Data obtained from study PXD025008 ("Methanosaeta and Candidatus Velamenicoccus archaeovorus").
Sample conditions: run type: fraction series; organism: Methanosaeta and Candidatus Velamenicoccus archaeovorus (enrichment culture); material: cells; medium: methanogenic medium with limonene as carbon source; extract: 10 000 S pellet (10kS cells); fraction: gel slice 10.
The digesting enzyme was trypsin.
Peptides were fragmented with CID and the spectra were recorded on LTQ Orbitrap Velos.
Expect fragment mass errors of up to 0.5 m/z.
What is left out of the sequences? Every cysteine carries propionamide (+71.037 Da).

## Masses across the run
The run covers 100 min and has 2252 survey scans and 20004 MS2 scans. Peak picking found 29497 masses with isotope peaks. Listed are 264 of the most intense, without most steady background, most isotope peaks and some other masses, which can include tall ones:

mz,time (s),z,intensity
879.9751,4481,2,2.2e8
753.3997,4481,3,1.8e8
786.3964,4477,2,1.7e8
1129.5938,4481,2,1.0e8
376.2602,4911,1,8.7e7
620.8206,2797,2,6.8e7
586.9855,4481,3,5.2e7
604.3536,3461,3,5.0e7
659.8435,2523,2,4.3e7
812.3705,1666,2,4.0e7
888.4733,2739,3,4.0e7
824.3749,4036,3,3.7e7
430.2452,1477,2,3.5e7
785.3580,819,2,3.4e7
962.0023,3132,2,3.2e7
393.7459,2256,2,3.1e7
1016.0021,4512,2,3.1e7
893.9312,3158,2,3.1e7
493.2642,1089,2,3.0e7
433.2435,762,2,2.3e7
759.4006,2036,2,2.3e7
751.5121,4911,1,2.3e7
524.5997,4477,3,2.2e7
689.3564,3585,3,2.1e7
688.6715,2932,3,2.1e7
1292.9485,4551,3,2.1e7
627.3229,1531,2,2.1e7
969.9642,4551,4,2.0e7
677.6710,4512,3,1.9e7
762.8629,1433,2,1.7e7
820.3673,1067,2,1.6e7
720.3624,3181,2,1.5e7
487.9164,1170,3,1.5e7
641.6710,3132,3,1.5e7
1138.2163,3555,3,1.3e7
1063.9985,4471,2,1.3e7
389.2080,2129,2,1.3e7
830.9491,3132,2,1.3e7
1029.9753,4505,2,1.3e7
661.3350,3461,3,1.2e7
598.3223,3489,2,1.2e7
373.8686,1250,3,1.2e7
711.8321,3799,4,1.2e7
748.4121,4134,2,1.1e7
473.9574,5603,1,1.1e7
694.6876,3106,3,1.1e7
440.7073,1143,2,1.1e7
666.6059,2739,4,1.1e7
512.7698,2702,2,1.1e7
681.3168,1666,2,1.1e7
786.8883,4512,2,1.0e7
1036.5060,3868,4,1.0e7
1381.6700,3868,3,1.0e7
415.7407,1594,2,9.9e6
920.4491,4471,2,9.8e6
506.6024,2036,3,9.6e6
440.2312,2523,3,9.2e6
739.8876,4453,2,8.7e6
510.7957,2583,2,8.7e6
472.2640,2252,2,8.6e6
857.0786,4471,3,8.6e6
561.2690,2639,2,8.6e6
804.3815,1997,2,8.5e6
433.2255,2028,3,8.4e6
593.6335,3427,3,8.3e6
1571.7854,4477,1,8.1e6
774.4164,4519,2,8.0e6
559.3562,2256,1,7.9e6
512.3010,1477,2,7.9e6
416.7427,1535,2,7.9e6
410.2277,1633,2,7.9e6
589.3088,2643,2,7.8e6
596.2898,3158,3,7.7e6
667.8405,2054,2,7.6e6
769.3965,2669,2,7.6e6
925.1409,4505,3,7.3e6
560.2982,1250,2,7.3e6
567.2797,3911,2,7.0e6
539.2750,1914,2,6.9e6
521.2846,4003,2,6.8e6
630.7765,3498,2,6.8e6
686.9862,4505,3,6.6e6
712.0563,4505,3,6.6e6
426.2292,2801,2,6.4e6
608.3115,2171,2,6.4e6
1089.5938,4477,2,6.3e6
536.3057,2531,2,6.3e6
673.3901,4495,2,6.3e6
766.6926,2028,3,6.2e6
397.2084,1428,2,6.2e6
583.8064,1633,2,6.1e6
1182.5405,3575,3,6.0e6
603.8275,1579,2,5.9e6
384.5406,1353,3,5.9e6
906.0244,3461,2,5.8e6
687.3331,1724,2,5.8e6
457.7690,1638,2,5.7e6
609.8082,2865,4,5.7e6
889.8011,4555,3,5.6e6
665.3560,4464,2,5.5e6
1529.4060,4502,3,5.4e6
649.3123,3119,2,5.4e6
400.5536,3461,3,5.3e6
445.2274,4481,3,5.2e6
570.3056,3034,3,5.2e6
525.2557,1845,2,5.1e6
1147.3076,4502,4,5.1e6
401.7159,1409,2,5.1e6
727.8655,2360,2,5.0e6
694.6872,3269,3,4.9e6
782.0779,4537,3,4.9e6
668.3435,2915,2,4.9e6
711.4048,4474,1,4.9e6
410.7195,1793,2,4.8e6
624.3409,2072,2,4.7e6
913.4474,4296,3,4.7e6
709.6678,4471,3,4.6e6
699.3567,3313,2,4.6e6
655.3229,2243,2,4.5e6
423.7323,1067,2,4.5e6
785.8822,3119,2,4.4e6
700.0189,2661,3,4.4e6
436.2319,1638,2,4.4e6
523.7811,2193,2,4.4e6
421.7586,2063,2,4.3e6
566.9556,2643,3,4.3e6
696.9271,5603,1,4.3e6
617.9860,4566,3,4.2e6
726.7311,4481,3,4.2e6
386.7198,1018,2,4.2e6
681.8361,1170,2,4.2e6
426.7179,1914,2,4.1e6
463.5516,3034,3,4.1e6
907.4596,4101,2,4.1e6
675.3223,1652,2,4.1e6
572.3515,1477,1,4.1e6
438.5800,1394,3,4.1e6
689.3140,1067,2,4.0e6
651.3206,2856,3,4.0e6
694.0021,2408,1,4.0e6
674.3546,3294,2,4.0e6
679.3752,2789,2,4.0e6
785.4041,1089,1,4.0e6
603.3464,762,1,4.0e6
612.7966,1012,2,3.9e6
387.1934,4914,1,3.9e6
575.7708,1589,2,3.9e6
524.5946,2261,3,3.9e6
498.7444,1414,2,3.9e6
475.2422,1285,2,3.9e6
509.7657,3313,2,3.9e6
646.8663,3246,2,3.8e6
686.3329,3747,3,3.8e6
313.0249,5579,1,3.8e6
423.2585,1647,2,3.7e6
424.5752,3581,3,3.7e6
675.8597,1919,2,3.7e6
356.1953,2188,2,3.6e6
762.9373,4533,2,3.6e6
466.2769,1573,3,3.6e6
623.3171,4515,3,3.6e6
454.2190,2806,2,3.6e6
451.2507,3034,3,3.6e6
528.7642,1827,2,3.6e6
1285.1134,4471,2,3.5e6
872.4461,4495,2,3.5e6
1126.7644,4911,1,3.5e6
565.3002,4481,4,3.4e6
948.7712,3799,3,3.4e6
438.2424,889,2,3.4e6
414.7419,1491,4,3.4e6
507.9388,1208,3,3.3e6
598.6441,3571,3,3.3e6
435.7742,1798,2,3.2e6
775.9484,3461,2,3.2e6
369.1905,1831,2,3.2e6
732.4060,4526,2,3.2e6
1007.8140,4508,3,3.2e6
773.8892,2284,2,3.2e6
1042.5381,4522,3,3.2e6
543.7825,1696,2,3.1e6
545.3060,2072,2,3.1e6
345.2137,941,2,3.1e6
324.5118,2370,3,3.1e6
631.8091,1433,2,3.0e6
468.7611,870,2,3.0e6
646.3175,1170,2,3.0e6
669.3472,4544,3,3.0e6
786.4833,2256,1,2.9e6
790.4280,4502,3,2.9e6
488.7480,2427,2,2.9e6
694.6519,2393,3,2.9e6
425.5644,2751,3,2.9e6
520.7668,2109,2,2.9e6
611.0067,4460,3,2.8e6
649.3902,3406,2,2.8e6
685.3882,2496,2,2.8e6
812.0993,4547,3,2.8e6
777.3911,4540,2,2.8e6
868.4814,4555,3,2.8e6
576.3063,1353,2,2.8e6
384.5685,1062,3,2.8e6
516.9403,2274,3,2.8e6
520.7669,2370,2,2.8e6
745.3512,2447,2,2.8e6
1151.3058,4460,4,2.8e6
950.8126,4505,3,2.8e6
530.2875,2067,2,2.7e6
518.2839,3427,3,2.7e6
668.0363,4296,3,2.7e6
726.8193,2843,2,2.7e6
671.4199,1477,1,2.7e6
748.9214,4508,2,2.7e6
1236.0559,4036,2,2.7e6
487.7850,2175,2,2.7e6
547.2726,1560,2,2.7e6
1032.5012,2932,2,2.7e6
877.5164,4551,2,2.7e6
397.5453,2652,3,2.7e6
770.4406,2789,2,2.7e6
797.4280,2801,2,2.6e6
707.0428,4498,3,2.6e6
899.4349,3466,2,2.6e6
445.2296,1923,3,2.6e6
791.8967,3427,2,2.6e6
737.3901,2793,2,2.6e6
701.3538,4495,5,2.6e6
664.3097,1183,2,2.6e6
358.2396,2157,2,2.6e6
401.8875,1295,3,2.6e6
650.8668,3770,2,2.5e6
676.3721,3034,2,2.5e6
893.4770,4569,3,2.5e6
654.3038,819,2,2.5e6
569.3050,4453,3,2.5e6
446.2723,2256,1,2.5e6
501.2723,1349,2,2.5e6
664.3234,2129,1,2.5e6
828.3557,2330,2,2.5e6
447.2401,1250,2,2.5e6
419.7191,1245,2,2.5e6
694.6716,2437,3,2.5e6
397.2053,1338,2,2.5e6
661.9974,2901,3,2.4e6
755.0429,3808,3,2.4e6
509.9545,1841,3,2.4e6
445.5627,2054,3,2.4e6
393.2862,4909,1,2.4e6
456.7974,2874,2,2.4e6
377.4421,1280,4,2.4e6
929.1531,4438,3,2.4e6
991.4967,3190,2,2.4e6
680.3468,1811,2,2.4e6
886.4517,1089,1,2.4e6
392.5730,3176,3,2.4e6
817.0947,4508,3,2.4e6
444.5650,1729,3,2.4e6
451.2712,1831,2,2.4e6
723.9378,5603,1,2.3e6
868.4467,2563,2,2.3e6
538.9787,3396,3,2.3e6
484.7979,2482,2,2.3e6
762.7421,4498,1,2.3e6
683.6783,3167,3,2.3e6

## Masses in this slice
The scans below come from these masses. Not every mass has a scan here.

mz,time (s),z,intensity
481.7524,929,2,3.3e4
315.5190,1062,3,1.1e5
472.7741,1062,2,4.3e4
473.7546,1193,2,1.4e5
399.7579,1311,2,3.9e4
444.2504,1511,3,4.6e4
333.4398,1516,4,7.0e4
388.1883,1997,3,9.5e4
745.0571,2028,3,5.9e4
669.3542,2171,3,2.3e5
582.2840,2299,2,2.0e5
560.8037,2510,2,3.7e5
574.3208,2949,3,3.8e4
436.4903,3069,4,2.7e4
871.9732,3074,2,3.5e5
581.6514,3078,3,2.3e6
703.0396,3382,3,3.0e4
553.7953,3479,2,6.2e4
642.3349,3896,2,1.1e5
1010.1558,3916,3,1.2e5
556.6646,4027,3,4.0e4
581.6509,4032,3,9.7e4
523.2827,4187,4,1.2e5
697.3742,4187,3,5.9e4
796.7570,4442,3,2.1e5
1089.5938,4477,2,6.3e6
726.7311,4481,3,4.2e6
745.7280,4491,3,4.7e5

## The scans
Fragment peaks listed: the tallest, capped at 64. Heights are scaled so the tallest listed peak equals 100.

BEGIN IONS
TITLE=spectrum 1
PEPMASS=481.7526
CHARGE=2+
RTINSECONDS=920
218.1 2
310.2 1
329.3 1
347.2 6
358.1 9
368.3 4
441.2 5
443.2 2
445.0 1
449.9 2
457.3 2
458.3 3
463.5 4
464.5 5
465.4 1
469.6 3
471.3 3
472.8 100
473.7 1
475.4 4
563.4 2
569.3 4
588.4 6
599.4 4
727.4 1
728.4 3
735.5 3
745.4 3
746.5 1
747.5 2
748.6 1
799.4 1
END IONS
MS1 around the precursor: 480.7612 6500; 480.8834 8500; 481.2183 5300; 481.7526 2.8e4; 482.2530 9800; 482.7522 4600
What it could be:
1. QVM[Oxidation]LQEAK	95%
Fragment ions:
  218.1 y2
  358.1 b3-NH3
  368.3 y6(2+)
  457.3 y4-H2O
  458.3 y4-NH3
  471.3 b4-NH3
  472.8 parent-H2O(2+)
  475.4 y4
  599.4 b5-NH3
  727.4 b6-H2O
  728.4 b6-NH3
  735.5 y6
  745.4 b6
  746.5 b6+i

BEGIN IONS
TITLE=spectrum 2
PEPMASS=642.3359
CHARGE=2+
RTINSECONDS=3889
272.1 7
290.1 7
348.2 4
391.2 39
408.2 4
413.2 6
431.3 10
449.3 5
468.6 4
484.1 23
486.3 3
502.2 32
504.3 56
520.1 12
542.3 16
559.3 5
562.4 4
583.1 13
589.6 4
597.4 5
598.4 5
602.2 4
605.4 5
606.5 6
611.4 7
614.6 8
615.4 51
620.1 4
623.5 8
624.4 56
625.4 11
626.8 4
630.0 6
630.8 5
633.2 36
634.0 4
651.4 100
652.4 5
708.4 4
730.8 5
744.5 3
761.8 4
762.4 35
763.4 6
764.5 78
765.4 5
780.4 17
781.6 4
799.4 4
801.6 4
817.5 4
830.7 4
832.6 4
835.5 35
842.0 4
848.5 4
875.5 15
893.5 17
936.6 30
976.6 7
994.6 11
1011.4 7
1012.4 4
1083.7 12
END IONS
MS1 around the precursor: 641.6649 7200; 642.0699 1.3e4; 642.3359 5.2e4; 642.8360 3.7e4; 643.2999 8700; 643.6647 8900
What it could be:
1. EAFTALFITDR	99%
Fragment ions:
  272.1 y2-H2O
  290.1 y2
  348.2 b3
  391.2 y3
  431.3 b4-H2O
  449.3 b4
  486.3 y4-H2O
  502.2 b5-H2O
  504.3 y4
  542.3 y9(2+)
  605.4 a6
  615.4 b6-H2O
  633.2 parent-H2O(2+)
  651.4 y5
  652.4 y5+i
  762.4 b7-H2O
  763.4 b7-H2O+i
  764.5 y6
  765.4 y6+i
  780.4 b7
  781.6 b7+i
  817.5 y7-H2O
  835.5 y7
  875.5 b8-H2O
  893.5 b8
  936.6 y8
  994.6 b9
  1083.7 y9

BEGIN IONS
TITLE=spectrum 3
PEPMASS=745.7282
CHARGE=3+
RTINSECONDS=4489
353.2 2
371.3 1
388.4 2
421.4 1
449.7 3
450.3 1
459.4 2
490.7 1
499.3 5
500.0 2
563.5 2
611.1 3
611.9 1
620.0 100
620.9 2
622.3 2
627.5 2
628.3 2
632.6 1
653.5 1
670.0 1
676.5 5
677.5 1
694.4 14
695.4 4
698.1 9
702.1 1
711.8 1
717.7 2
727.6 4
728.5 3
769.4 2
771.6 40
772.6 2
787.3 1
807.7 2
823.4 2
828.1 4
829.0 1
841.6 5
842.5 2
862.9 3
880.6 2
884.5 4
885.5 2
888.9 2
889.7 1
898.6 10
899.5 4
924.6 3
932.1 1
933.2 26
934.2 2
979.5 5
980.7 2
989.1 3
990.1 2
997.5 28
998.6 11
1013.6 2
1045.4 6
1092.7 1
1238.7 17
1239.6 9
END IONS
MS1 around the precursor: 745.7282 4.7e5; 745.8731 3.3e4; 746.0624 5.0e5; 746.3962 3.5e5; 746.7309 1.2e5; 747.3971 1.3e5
What it could be:
1. EQIPLIFGVPQEDFYAQLK	99%
Fragment ions:
  499.3 b9(2+)
  620.0 y10(2+)
  622.3 y5
  694.4 b6
  695.4 b6+i
  698.1 y12(2+)
  769.4 y6
  771.6 y13(2+)
  828.1 y14(2+)
  841.6 b7
  842.5 b7+i
  898.6 b8
  899.5 b8+i
  933.2 y16(2+)
  997.5 b9
  998.6 b9+i
  1238.7 y10
  1239.6 y10+i

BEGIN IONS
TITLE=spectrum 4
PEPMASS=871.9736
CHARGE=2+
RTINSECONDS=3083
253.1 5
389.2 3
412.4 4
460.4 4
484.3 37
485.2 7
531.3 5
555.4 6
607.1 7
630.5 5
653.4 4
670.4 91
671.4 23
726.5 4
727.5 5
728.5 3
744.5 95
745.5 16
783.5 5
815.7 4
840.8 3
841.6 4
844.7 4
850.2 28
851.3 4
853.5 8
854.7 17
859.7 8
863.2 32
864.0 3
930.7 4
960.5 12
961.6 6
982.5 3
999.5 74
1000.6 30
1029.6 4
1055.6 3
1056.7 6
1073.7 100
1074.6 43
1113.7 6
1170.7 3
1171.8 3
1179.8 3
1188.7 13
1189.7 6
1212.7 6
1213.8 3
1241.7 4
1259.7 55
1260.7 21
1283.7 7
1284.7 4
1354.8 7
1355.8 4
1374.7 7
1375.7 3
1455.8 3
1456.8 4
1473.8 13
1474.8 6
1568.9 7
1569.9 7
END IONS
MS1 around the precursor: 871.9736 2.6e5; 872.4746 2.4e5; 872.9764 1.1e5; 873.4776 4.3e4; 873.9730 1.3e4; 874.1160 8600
What it could be:
1. LRVDADLTDNVAATIR	99%
Fragment ions:
  253.1 b2-NH3
  389.2 y3
  460.4 y4
  484.3 b4
  485.2 b4+i
  531.3 y5
  555.4 b5
  630.5 y6
  653.4 b6-NH3
  670.4 b6
  671.4 b6+i
  726.5 y7-H2O
  727.5 y7-NH3
  728.5 y7-NH3+i
  744.5 y7
  745.5 y7+i
  783.5 b7
  815.7 y15(2+)
  841.6 y8-H2O
  863.2 parent-H2O(2+)
  960.5 y9
  961.6 y9+i
  982.5 b9-NH3
  999.5 b9
  1000.6 b9+i
  1055.6 y10-H2O
  1056.7 y10-NH3
  1073.7 y10
  1074.6 y10+i
  1113.7 b10
  1170.7 y11-H2O
  1171.8 y11-H2O+i
  1188.7 y11
  1189.7 y11+i
  1212.7 b11
  1213.8 b11+i
  1241.7 y12-H2O
  1259.7 y12
  1260.7 y12+i
  1283.7 b12
  1284.7 b12+i
  1354.8 b13
  1355.8 b13+i
  1374.7 y13
  1375.7 y13+i
  1456.8 y14-NH3
  1473.8 y14
  1474.8 y14+i
  1568.9 b15
  1569.9 b15+i

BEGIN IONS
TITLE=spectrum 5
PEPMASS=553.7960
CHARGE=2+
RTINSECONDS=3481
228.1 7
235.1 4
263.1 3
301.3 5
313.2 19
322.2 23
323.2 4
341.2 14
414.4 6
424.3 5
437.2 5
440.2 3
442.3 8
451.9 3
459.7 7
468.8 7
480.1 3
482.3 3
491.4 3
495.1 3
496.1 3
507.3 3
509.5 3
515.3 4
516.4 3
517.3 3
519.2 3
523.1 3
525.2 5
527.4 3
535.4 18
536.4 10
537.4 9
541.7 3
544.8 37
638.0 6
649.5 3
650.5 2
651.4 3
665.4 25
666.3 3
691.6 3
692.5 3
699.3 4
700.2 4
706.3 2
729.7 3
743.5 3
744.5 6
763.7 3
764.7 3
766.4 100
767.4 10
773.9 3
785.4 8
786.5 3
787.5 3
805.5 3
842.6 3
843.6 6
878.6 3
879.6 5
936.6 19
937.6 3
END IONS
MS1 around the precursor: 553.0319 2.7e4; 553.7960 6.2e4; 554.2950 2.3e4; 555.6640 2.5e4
What it could be:
1. GLGITIDDFR	99%
Fragment ions:
  228.1 b3
  313.2 a4
  322.2 y2
  341.2 b4
  424.3 b5-H2O
  437.2 y3
  442.3 b5
  527.4 a6
  544.8 parent-H2O(2+)
  665.4 y5
  666.3 y5+i
  766.4 y6
  785.4 b8
  786.5 b8+i
  879.6 y7
  936.6 y8
  937.6 y8+i

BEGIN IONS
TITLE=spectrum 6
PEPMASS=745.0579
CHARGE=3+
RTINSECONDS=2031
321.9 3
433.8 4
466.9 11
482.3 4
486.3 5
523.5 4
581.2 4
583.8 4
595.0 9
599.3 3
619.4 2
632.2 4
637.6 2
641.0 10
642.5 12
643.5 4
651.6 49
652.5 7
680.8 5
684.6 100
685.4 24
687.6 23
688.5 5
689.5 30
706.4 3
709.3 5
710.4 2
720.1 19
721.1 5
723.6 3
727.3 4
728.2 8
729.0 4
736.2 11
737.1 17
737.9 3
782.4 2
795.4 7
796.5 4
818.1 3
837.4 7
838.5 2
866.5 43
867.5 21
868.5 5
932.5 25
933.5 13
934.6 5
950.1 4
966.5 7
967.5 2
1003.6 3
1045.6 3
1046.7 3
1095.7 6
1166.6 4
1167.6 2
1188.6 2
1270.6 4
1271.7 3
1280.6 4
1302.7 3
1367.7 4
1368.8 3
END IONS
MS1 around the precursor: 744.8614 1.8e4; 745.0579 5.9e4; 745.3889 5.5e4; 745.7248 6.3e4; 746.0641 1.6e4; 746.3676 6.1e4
What it could be:
1. RQGQEPVAPPQLPESAAAASTK	90%
Fragment ions:
  466.9 y10(2+)
  482.3 b9(2+)
  523.5 y11(2+)
  595.0 b11(2+)
  599.3 b5
  619.4 y7
  642.5 b12-H2O(2+)
  651.6 b12(2+)
  684.6 y14(2+)
  689.5 y8-NH3
  706.4 y8
  720.1 y15(2+)
  795.4 b7
  796.5 b7+i
  818.1 y17(2+)
  866.5 b8
  867.5 b8+i
  932.5 y10
  933.5 y10+i
  950.1 b19(2+)
  1045.6 y11
  1188.6 b11
  1270.6 y13
  1271.7 y13+i
  1367.7 y14
  1368.8 y14+i

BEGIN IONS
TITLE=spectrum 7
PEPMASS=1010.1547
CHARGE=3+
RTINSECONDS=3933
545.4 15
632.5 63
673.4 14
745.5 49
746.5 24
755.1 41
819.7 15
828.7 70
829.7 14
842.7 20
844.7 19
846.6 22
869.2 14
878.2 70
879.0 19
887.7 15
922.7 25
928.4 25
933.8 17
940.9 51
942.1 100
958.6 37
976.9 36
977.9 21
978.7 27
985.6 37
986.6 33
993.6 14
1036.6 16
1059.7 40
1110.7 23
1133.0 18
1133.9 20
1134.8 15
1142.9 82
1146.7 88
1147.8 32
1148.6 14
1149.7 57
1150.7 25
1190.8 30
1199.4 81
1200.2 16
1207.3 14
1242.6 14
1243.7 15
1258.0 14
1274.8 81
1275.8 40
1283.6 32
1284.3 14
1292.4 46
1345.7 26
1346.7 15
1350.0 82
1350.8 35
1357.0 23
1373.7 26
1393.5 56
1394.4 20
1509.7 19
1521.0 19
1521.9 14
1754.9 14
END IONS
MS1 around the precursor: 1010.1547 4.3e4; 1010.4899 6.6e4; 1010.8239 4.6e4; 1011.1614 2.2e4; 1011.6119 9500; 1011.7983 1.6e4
What it could be:
1. IDDRYDAEGNPVYFVQSTNVLSVDSPK	99%
Fragment ions:
  545.4 y5
  632.5 y6
  673.4 b12(2+)
  745.5 y7
  746.5 y7+i
  755.1 b13(2+)
  828.7 b14(2+)
  842.7 y15(2+)
  844.7 y8
  869.2 b15-H2O(2+)
  878.2 b15(2+)
  940.9 y17(2+)
  942.1 b16(2+)
  958.6 y9
  985.6 b17(2+)
  1059.7 y10
  1142.9 b20(2+)
  1146.7 y11
  1147.8 y11+i
  1149.7 b10
  1150.7 b10+i
  1199.4 b21(2+)
  1242.6 b22(2+)
  1274.8 y12
  1275.8 y12+i
  1292.4 b23(2+)
  1345.7 b12
  1346.7 b12+i
  1350.0 b24(2+)
  1373.7 y13
  1393.5 b25(2+)
  1521.0 y14
  1521.9 y14+i
  1754.9 b15

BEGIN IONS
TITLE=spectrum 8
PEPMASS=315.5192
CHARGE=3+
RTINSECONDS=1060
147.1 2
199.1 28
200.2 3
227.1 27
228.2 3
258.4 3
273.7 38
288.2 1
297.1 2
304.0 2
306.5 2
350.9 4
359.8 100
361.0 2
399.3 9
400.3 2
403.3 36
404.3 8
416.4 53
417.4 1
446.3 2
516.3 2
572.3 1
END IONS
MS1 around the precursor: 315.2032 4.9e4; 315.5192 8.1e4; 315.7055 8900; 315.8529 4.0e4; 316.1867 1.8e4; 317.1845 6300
What it could be:
1. LLGDGKVDK	98%
Fragment ions:
  199.1 a2
  227.1 b2
  273.7 y5(2+)
  350.9 y7-H2O(2+)
  359.8 y7(2+)
  399.3 b4
  400.3 b4+i
  416.4 y8(2+)

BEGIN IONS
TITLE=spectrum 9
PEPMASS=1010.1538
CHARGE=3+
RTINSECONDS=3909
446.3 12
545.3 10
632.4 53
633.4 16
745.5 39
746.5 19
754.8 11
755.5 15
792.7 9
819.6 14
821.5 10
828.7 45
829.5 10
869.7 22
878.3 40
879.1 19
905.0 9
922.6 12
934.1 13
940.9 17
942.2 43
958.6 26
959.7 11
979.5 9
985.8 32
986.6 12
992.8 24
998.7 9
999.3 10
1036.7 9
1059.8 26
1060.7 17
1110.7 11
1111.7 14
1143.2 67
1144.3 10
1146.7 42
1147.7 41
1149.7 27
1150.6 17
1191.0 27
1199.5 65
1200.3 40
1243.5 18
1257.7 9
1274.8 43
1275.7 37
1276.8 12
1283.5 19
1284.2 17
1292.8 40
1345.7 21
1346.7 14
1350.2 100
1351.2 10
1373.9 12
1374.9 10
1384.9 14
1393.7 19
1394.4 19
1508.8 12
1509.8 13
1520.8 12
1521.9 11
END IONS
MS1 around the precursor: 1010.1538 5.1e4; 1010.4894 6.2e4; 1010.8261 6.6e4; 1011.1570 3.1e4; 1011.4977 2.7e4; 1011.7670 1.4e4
The same precursor as scan 7 and at about the same time. Shared peaks include scan 7's y7, y9, y10, y11, y12, y13, y14 and y17(2+).
What it could be:
1. IDDRYDAEGNPVYFVQSTNVLSVDSPK	90%
Fragment ions:
  446.3 y4
  545.3 y5
  632.4 y6
  633.4 y6+i
  745.5 y7
  746.5 y7+i
  754.8 b13(2+)
  819.6 b14-H2O(2+)
  821.5 a7
  828.7 b14(2+)
  878.3 b15(2+)
  940.9 y17(2+)
  942.2 b16(2+)
  958.6 y9
  959.7 y9+i
  985.8 b17(2+)
  1059.8 y10
  1060.7 y10+i
  1146.7 y11
  1149.7 b10
  1150.6 b10+i
  1199.5 b21(2+)
  1257.7 y12-NH3
  1274.8 y12
  1275.7 y12+i
  1283.5 b23-H2O(2+)
  1345.7 b12
  1346.7 b12+i
  1373.9 y13
  1374.9 y13+i
  1508.8 b13
  1509.8 b13+i
  1520.8 y14
  1521.9 y14+i

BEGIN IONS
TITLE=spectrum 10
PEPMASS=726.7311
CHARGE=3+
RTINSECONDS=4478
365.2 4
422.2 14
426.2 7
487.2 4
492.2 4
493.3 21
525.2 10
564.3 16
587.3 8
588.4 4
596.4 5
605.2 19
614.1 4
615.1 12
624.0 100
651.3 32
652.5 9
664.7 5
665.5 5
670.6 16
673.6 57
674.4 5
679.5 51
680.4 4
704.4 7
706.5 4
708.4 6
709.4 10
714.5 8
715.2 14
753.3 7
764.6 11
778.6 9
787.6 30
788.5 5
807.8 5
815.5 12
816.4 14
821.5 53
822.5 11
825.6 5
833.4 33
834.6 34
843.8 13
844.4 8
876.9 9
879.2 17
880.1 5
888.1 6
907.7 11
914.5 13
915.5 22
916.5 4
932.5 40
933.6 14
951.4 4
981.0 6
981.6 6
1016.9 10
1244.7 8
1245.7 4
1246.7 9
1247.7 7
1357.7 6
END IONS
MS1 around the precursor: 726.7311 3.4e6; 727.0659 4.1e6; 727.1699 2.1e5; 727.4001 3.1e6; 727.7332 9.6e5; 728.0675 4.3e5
What it could be:
1. YNTLIEVVPTNIVASAAGFAK	99%
Fragment ions:
  365.2 y3
  422.2 y4
  492.2 b4
  493.3 y5
  525.2 y11(2+)
  564.3 y6
  587.3 b5-H2O
  605.2 b5
  615.1 y13-H2O(2+)
  624.0 y13(2+)
  651.3 y7
  652.5 y7+i
  670.6 b12-H2O(2+)
  673.6 y14(2+)
  679.5 b12(2+)
  704.4 y8-H2O
  764.6 b14(2+)
  778.6 y16-H2O(2+)
  787.6 y16(2+)
  815.5 b7-H2O
  816.4 b7-NH3
  821.5 y9
  822.5 y9+i
  833.4 b7
  834.6 b16-H2O(2+)
  844.4 y17(2+)
  879.2 b17(2+)
  907.7 b18(2+)
  914.5 b8-H2O
  915.5 b8-NH3
  932.5 b8
  933.6 b8+i
  981.0 b19(2+)
  1016.9 b20(2+)
  1244.7 b11
  1245.7 b11+i
  1246.7 y13
  1247.7 y13+i
  1357.7 b12

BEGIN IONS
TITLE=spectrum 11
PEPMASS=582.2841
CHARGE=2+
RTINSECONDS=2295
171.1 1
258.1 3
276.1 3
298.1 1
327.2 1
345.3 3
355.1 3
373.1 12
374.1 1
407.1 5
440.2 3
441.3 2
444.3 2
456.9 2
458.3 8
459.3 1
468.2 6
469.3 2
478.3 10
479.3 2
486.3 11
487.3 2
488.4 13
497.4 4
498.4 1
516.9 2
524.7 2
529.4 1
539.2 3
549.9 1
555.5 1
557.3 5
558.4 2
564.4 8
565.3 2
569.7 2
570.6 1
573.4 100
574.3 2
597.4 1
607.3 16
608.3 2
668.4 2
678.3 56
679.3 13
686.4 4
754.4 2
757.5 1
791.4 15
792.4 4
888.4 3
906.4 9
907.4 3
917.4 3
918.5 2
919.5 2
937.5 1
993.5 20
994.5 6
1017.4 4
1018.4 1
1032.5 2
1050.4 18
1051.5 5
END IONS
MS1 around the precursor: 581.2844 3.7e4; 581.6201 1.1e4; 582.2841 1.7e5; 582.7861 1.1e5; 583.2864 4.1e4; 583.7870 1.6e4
What it could be:
1. IGSDIAEAMEK	99%
Fragment ions:
  276.1 y2
  345.3 a4
  355.1 b4-H2O
  373.1 b4
  374.1 b4+i
  407.1 y3
  458.3 a5
  468.2 b5-H2O
  469.3 b5-H2O+i
  478.3 y4
  479.3 y4+i
  486.3 b5
  487.3 b5+i
  488.4 y9-H2O(2+)
  497.4 y9(2+)
  539.2 b6-H2O
  557.3 b6
  573.4 parent-H2O(2+)
  607.3 y5
  608.3 y5+i
  668.4 b7-H2O
  678.3 y6
  679.3 y6+i
  686.4 b7
  791.4 y7
  792.4 y7+i
  906.4 y8
  907.4 y8+i
  993.5 y9
  994.5 y9+i
  1017.4 b10
  1018.4 b10+i
  1032.5 y10-H2O
  1050.4 y10
  1051.5 y10+i

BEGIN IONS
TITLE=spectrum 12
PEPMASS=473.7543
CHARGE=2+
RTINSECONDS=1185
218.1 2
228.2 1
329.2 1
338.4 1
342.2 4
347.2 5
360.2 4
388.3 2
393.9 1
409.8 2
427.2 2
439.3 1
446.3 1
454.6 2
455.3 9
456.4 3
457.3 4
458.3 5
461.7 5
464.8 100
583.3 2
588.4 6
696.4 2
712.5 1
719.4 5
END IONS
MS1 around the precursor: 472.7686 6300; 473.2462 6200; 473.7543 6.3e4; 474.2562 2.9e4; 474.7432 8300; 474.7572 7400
What it could be:
1. QVMLQEAK	90%
Fragment ions:
  228.2 b2
  342.2 b3-NH3
  347.2 y3
  360.2 y6(2+)
  455.3 b4-NH3
  456.4 b4-NH3+i
  457.3 y4-H2O
  458.3 y4-NH3
  464.8 parent-H2O(2+)
  583.3 b5-NH3
  588.4 y5
  719.4 y6

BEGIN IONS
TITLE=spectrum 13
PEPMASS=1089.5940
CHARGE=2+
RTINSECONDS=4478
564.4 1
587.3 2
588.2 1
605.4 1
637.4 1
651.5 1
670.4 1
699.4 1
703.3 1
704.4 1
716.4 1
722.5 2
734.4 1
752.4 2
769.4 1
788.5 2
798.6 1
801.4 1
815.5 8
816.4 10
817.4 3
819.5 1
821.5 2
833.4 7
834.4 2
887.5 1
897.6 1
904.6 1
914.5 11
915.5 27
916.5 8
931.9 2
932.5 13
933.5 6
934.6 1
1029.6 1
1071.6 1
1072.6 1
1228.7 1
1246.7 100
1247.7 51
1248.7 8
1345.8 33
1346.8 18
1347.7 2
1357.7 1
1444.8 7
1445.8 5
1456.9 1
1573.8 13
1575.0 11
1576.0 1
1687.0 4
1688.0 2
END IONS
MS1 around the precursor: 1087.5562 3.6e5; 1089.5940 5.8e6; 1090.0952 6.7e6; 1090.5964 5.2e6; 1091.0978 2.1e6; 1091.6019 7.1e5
The same neutral mass as scan 10, in a different charge state and at about the same time. Shared peaks include scan 10's b7, b8, y9 and y13.
What it could be:
1. YNTLIEVVPTNIVASAAGFAK	99%
Fragment ions:
  722.5 y8
  815.5 b7-H2O
  816.4 b7-NH3
  817.4 b7-NH3+i
  821.5 y9
  833.4 b7
  834.4 b7+i
  914.5 b8-H2O
  915.5 b8-NH3
  916.5 b8-NH3+i
  932.5 b8
  933.5 b8+i
  1246.7 y13
  1247.7 y13+i
  1345.8 y14
  1346.8 y14+i
  1444.8 y15
  1445.8 y15+i
  1573.8 y16
  1575.0 y16+i
  1687.0 y17
  1688.0 y17+i

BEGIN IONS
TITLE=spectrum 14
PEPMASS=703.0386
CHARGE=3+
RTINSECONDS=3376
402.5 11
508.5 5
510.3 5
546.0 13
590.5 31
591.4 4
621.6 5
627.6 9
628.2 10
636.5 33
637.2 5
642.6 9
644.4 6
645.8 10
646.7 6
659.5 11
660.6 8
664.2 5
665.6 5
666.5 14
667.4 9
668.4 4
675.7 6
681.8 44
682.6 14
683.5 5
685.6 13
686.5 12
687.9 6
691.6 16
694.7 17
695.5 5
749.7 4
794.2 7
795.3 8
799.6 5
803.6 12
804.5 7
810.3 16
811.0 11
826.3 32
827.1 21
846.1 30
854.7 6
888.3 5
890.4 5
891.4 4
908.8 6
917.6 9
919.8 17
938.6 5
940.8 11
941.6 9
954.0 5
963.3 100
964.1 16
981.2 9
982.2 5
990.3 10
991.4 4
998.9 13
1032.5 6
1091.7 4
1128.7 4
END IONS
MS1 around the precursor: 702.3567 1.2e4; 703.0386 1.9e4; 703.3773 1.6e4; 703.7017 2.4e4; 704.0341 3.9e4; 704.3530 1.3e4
What it could be:
1. LLTKPFM[Oxidation]EDVIHGVFSTR with an M+1 precursor	50%
2. something unlisted	50%
Fragment ions:
  402.5 y7(2+)
  508.5 y9(2+)
  510.3 y4
  627.6 y16(3+)
  666.5 y6
  682.6 b6-H2O
  803.6 y7
  804.5 y7+i
  826.3 y14(2+)
  940.8 y16(2+)
  1091.7 b9

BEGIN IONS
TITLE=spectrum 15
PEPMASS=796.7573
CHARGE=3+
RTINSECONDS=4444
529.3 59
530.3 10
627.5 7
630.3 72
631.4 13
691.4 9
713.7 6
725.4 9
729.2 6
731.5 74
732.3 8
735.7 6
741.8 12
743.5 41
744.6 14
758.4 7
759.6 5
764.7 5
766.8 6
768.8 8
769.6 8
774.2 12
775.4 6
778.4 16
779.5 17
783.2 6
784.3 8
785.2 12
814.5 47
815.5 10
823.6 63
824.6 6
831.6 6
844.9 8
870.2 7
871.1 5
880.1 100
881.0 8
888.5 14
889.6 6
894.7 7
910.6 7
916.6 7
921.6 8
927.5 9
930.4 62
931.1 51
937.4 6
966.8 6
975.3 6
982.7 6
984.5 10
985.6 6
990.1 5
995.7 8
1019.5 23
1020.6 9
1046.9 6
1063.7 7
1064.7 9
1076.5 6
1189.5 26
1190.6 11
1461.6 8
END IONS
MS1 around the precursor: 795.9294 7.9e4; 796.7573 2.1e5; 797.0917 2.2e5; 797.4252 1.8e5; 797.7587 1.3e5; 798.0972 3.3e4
What it could be:
1. LPGYADSALMGLSQGIAITPGISR	90%
Fragment ions:
  529.3 y5
  530.3 y5+i
  630.3 y6
  631.4 y6+i
  725.4 y7-H2O
  731.5 b15(2+)
  743.5 y7
  744.6 y7+i
  814.5 y8
  815.5 y8+i
  823.6 b17(2+)
  880.1 b18(2+)
  888.5 b9
  889.6 b9+i
  910.6 y9-NH3
  921.6 b19-H2O(2+)
  927.5 y9
  930.4 b19(2+)
  984.5 y10
  985.6 y10+i
  1019.5 b10
  1020.6 b10+i
  1076.5 b11
  1189.5 b12
  1190.6 b12+i
  1461.6 b15

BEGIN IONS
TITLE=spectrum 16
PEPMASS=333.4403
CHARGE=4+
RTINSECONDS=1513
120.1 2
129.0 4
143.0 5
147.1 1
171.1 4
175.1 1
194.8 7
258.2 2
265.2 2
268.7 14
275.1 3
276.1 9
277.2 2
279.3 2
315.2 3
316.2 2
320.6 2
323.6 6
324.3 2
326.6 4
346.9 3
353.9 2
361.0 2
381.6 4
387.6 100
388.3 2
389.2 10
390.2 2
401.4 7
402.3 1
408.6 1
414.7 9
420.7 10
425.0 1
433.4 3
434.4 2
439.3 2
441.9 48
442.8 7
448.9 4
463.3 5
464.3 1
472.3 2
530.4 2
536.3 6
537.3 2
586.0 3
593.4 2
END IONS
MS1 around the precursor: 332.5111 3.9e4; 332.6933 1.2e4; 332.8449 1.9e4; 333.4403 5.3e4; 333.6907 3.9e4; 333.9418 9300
What it could be:
1. AVTYHELEIKK	85%
2. something unlisted	15%
Fragment ions:
  143.0 a2
  171.1 b2
  275.1 y2
  387.6 y9(3+)
  388.3 y3
  414.7 y10-H2O(3+)
  420.7 y10(3+)
  448.9 y7(2+)

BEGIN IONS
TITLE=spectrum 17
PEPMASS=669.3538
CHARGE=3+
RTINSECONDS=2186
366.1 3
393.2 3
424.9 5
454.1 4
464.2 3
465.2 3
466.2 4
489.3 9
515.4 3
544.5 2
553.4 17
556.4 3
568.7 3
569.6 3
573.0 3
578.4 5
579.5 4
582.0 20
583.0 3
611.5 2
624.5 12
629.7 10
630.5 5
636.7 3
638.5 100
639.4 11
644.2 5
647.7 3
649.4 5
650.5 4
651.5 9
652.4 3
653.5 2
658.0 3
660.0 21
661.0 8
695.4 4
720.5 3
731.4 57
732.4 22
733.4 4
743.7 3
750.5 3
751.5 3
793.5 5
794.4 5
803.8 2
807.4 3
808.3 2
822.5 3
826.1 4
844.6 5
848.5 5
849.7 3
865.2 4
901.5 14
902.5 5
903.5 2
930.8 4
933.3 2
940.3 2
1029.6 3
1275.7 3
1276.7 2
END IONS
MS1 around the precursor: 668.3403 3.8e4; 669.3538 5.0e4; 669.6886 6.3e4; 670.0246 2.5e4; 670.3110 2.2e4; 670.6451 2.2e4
What it could be:
1. AAGRPPVAQEQGIPLQDMK	99%
Fragment ions:
  393.2 y3
  424.9 b9(2+)
  489.3 b10(2+)
  515.4 y9(2+)
  553.4 b11(2+)
  582.0 b12(2+)
  629.7 b13-H2O(2+) or b13-NH3(2+)
  638.5 b13(2+)
  649.4 b7
  731.4 y6
  732.4 y6+i
  807.4 b16(2+)
  826.1 y15(2+)
  844.6 y7
  848.5 b9
  901.5 y8
  902.5 y8+i
  1029.6 y9
  1275.7 b13
  1276.7 b13+i

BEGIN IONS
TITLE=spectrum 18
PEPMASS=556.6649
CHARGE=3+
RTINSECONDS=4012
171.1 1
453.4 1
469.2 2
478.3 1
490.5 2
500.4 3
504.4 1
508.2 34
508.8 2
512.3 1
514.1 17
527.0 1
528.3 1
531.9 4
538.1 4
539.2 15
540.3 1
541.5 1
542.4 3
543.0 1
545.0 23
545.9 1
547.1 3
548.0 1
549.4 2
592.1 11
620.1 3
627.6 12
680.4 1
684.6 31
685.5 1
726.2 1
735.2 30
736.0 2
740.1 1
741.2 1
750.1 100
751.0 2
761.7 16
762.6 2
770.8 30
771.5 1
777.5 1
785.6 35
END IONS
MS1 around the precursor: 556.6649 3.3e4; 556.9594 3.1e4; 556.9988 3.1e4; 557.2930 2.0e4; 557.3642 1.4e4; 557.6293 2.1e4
What it could be:
1. GAATNAVQIAELLIKR	99%
Fragment ions:
  490.5 y13(3+)
  514.1 b11(2+) or y14(3+)
  542.4 y9(2+)
  592.1 y10(2+)
  627.6 y11(2+)
  684.6 y12(2+)
  735.2 y13(2+)
  761.7 y14-H2O(2+)
  770.8 y14(2+)

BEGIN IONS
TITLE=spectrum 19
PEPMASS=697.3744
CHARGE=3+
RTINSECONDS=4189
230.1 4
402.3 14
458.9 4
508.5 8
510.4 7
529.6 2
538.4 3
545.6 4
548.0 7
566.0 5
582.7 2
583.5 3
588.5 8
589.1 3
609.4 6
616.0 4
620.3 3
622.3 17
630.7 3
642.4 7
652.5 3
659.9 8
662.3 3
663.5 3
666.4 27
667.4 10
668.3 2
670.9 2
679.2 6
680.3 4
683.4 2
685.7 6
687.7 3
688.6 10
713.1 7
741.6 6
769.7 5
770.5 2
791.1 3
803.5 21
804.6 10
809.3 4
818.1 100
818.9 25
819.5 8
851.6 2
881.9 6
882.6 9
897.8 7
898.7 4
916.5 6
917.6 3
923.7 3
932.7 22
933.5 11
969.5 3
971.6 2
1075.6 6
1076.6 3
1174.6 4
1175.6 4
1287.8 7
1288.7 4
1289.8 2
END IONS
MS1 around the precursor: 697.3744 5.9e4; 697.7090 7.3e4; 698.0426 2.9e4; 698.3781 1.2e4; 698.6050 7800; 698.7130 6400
What it could be:
1. LLTKPFMEDVIHGVFSTR	99%
Fragment ions:
  402.3 y7(2+)
  508.5 y9(2+)
  510.4 y4
  538.4 b9(2+)
  566.0 y10(2+)
  609.4 y5
  622.3 y16(3+) or y11-NH3(2+)
  666.4 y6
  667.4 y6+i
  683.4 b6-NH3
  713.1 b12(2+)
  741.6 b13(2+)
  791.1 b14(2+)
  803.5 y7
  804.6 y7+i
  818.1 y14(2+)
  916.5 y8
  917.6 y8+i
  932.7 y16(2+)
  1075.6 b9
  1076.6 b9+i
  1174.6 b10
  1175.6 b10+i
  1287.8 b11
  1288.7 b11+i

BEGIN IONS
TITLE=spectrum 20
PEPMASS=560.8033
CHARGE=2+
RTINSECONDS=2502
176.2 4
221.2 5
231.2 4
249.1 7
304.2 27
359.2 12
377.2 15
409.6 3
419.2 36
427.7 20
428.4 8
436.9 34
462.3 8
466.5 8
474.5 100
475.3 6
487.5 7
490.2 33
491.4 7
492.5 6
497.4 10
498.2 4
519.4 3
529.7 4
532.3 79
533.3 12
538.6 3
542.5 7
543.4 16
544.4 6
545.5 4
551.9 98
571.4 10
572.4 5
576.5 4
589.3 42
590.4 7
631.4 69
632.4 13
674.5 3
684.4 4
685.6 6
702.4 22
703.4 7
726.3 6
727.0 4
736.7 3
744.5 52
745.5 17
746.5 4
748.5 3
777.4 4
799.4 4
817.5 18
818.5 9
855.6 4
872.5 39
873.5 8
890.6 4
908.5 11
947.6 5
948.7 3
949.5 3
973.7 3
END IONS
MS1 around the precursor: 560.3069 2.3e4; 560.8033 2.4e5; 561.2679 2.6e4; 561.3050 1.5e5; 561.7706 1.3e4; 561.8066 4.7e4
What it could be:
1. FTQLVLDER	99%
Fragment ions:
  221.2 a2
  231.2 b2-H2O
  249.1 b2
  304.2 y2
  359.2 b3-H2O
  377.2 b3
  419.2 y3
  427.7 y7-H2O(2+)
  436.9 y7(2+)
  462.3 a4
  490.2 b4
  491.4 b4+i
  532.3 y4
  533.3 y4+i
  551.9 parent-H2O(2+)
  571.4 b5-H2O
  589.3 b5
  590.4 b5+i
  631.4 y5
  632.4 y5+i
  674.5 a6
  684.4 b6-H2O
  702.4 b6
  703.4 b6+i
  744.5 y6
  745.5 y6+i
  799.4 b7-H2O
  817.5 b7
  818.5 b7+i
  872.5 y7
  873.5 y7+i
  973.7 y8

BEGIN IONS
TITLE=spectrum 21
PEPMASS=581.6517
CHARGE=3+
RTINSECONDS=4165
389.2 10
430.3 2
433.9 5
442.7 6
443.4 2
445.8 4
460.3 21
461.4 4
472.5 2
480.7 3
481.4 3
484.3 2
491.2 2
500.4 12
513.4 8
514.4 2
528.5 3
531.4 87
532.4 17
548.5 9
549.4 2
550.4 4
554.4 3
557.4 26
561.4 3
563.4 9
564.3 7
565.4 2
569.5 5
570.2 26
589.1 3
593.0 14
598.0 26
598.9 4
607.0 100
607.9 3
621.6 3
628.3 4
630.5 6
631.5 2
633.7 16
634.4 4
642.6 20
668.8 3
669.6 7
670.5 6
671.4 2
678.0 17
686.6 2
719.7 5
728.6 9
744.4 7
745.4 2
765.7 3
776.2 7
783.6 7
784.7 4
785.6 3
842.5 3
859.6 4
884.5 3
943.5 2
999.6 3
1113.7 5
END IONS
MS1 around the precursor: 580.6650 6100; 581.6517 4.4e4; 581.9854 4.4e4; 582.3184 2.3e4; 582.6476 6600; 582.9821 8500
Same neutral mass as scan 4, at another charge, but 18 min later. The peaks in common include scan 4's b4, b7, b9, b10, y3, y4, y5 and y7.
What it could be:
1. LRVDADLTDNVAATIR	99%
Fragment ions:
  389.2 y3
  430.3 y8(2+)
  460.3 y4
  461.4 y4+i
  484.3 b4
  500.4 b9(2+)
  513.4 y5-H2O
  531.4 y5
  532.4 y5+i
  548.5 b10-H2O(2+)
  557.4 b10(2+)
  598.0 b11-H2O(2+)
  607.0 b11(2+)
  642.6 b12(2+)
  678.0 b13(2+)
  728.6 b14(2+) or y14-H2O(2+)
  744.4 y7
  745.4 y7+i
  783.6 b7
  784.7 b7+i
  859.6 y8
  884.5 b8
  999.6 b9
  1113.7 b10

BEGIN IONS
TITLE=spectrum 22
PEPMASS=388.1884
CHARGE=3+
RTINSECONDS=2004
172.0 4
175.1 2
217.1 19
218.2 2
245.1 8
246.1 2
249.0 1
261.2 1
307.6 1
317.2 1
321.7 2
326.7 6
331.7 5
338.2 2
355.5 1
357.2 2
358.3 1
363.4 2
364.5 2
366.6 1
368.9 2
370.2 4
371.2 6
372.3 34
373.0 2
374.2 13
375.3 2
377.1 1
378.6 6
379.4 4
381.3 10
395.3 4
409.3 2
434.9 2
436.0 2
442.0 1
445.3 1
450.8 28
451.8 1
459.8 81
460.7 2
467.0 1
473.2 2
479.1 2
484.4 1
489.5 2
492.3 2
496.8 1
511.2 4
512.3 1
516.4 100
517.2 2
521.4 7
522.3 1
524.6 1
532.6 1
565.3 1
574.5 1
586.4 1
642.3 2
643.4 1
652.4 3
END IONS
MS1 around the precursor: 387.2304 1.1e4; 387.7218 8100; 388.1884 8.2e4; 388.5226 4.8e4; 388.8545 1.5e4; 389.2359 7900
What it could be:
1. MIEHMFGAAR	99%
Fragment ions:
  217.1 a2
  245.1 b2
  326.7 y6(2+)
  374.2 y4 or b3
  459.8 y8(2+)
  511.2 b4
  512.3 b4+i
  516.4 y9(2+)
  521.4 y5
  522.3 y5+i
  652.4 y6

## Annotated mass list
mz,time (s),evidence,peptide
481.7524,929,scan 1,QVM[Oxidation]LQEAK
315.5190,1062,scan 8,LLGDGKVDK
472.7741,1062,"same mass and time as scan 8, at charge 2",LLGDGKVDK
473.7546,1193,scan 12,QVMLQEAK
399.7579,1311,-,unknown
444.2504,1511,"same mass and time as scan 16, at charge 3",AVTYHELEIKK
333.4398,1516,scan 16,AVTYHELEIKK
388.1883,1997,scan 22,MIEHMFGAAR
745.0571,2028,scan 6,RQGQEPVAPPQLPESAAAASTK
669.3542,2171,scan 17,AAGRPPVAQEQGIPLQDMK
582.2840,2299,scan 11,IGSDIAEAMEK
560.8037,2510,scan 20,FTQLVLDER
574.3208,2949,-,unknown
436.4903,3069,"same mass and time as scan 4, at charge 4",LRVDADLTDNVAATIR
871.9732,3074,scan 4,LRVDADLTDNVAATIR
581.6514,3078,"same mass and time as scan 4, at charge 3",LRVDADLTDNVAATIR
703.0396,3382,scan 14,LLTKPFM[Oxidation]EDVIHGVFSTR with an M+1 precursor (uncertain)
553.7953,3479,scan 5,GLGITIDDFR
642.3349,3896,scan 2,EAFTALFITDR
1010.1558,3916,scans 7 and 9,IDDRYDAEGNPVYFVQSTNVLSVDSPK
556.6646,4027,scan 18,GAATNAVQIAELLIKR
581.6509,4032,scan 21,LRVDADLTDNVAATIR
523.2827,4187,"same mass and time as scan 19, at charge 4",LLTKPFMEDVIHGVFSTR
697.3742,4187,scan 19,LLTKPFMEDVIHGVFSTR
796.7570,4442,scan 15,LPGYADSALMGLSQGIAITPGISR
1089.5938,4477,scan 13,YNTLIEVVPTNIVASAAGFAK
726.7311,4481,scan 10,YNTLIEVVPTNIVASAAGFAK
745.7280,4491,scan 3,EQIPLIFGVPQEDFYAQLK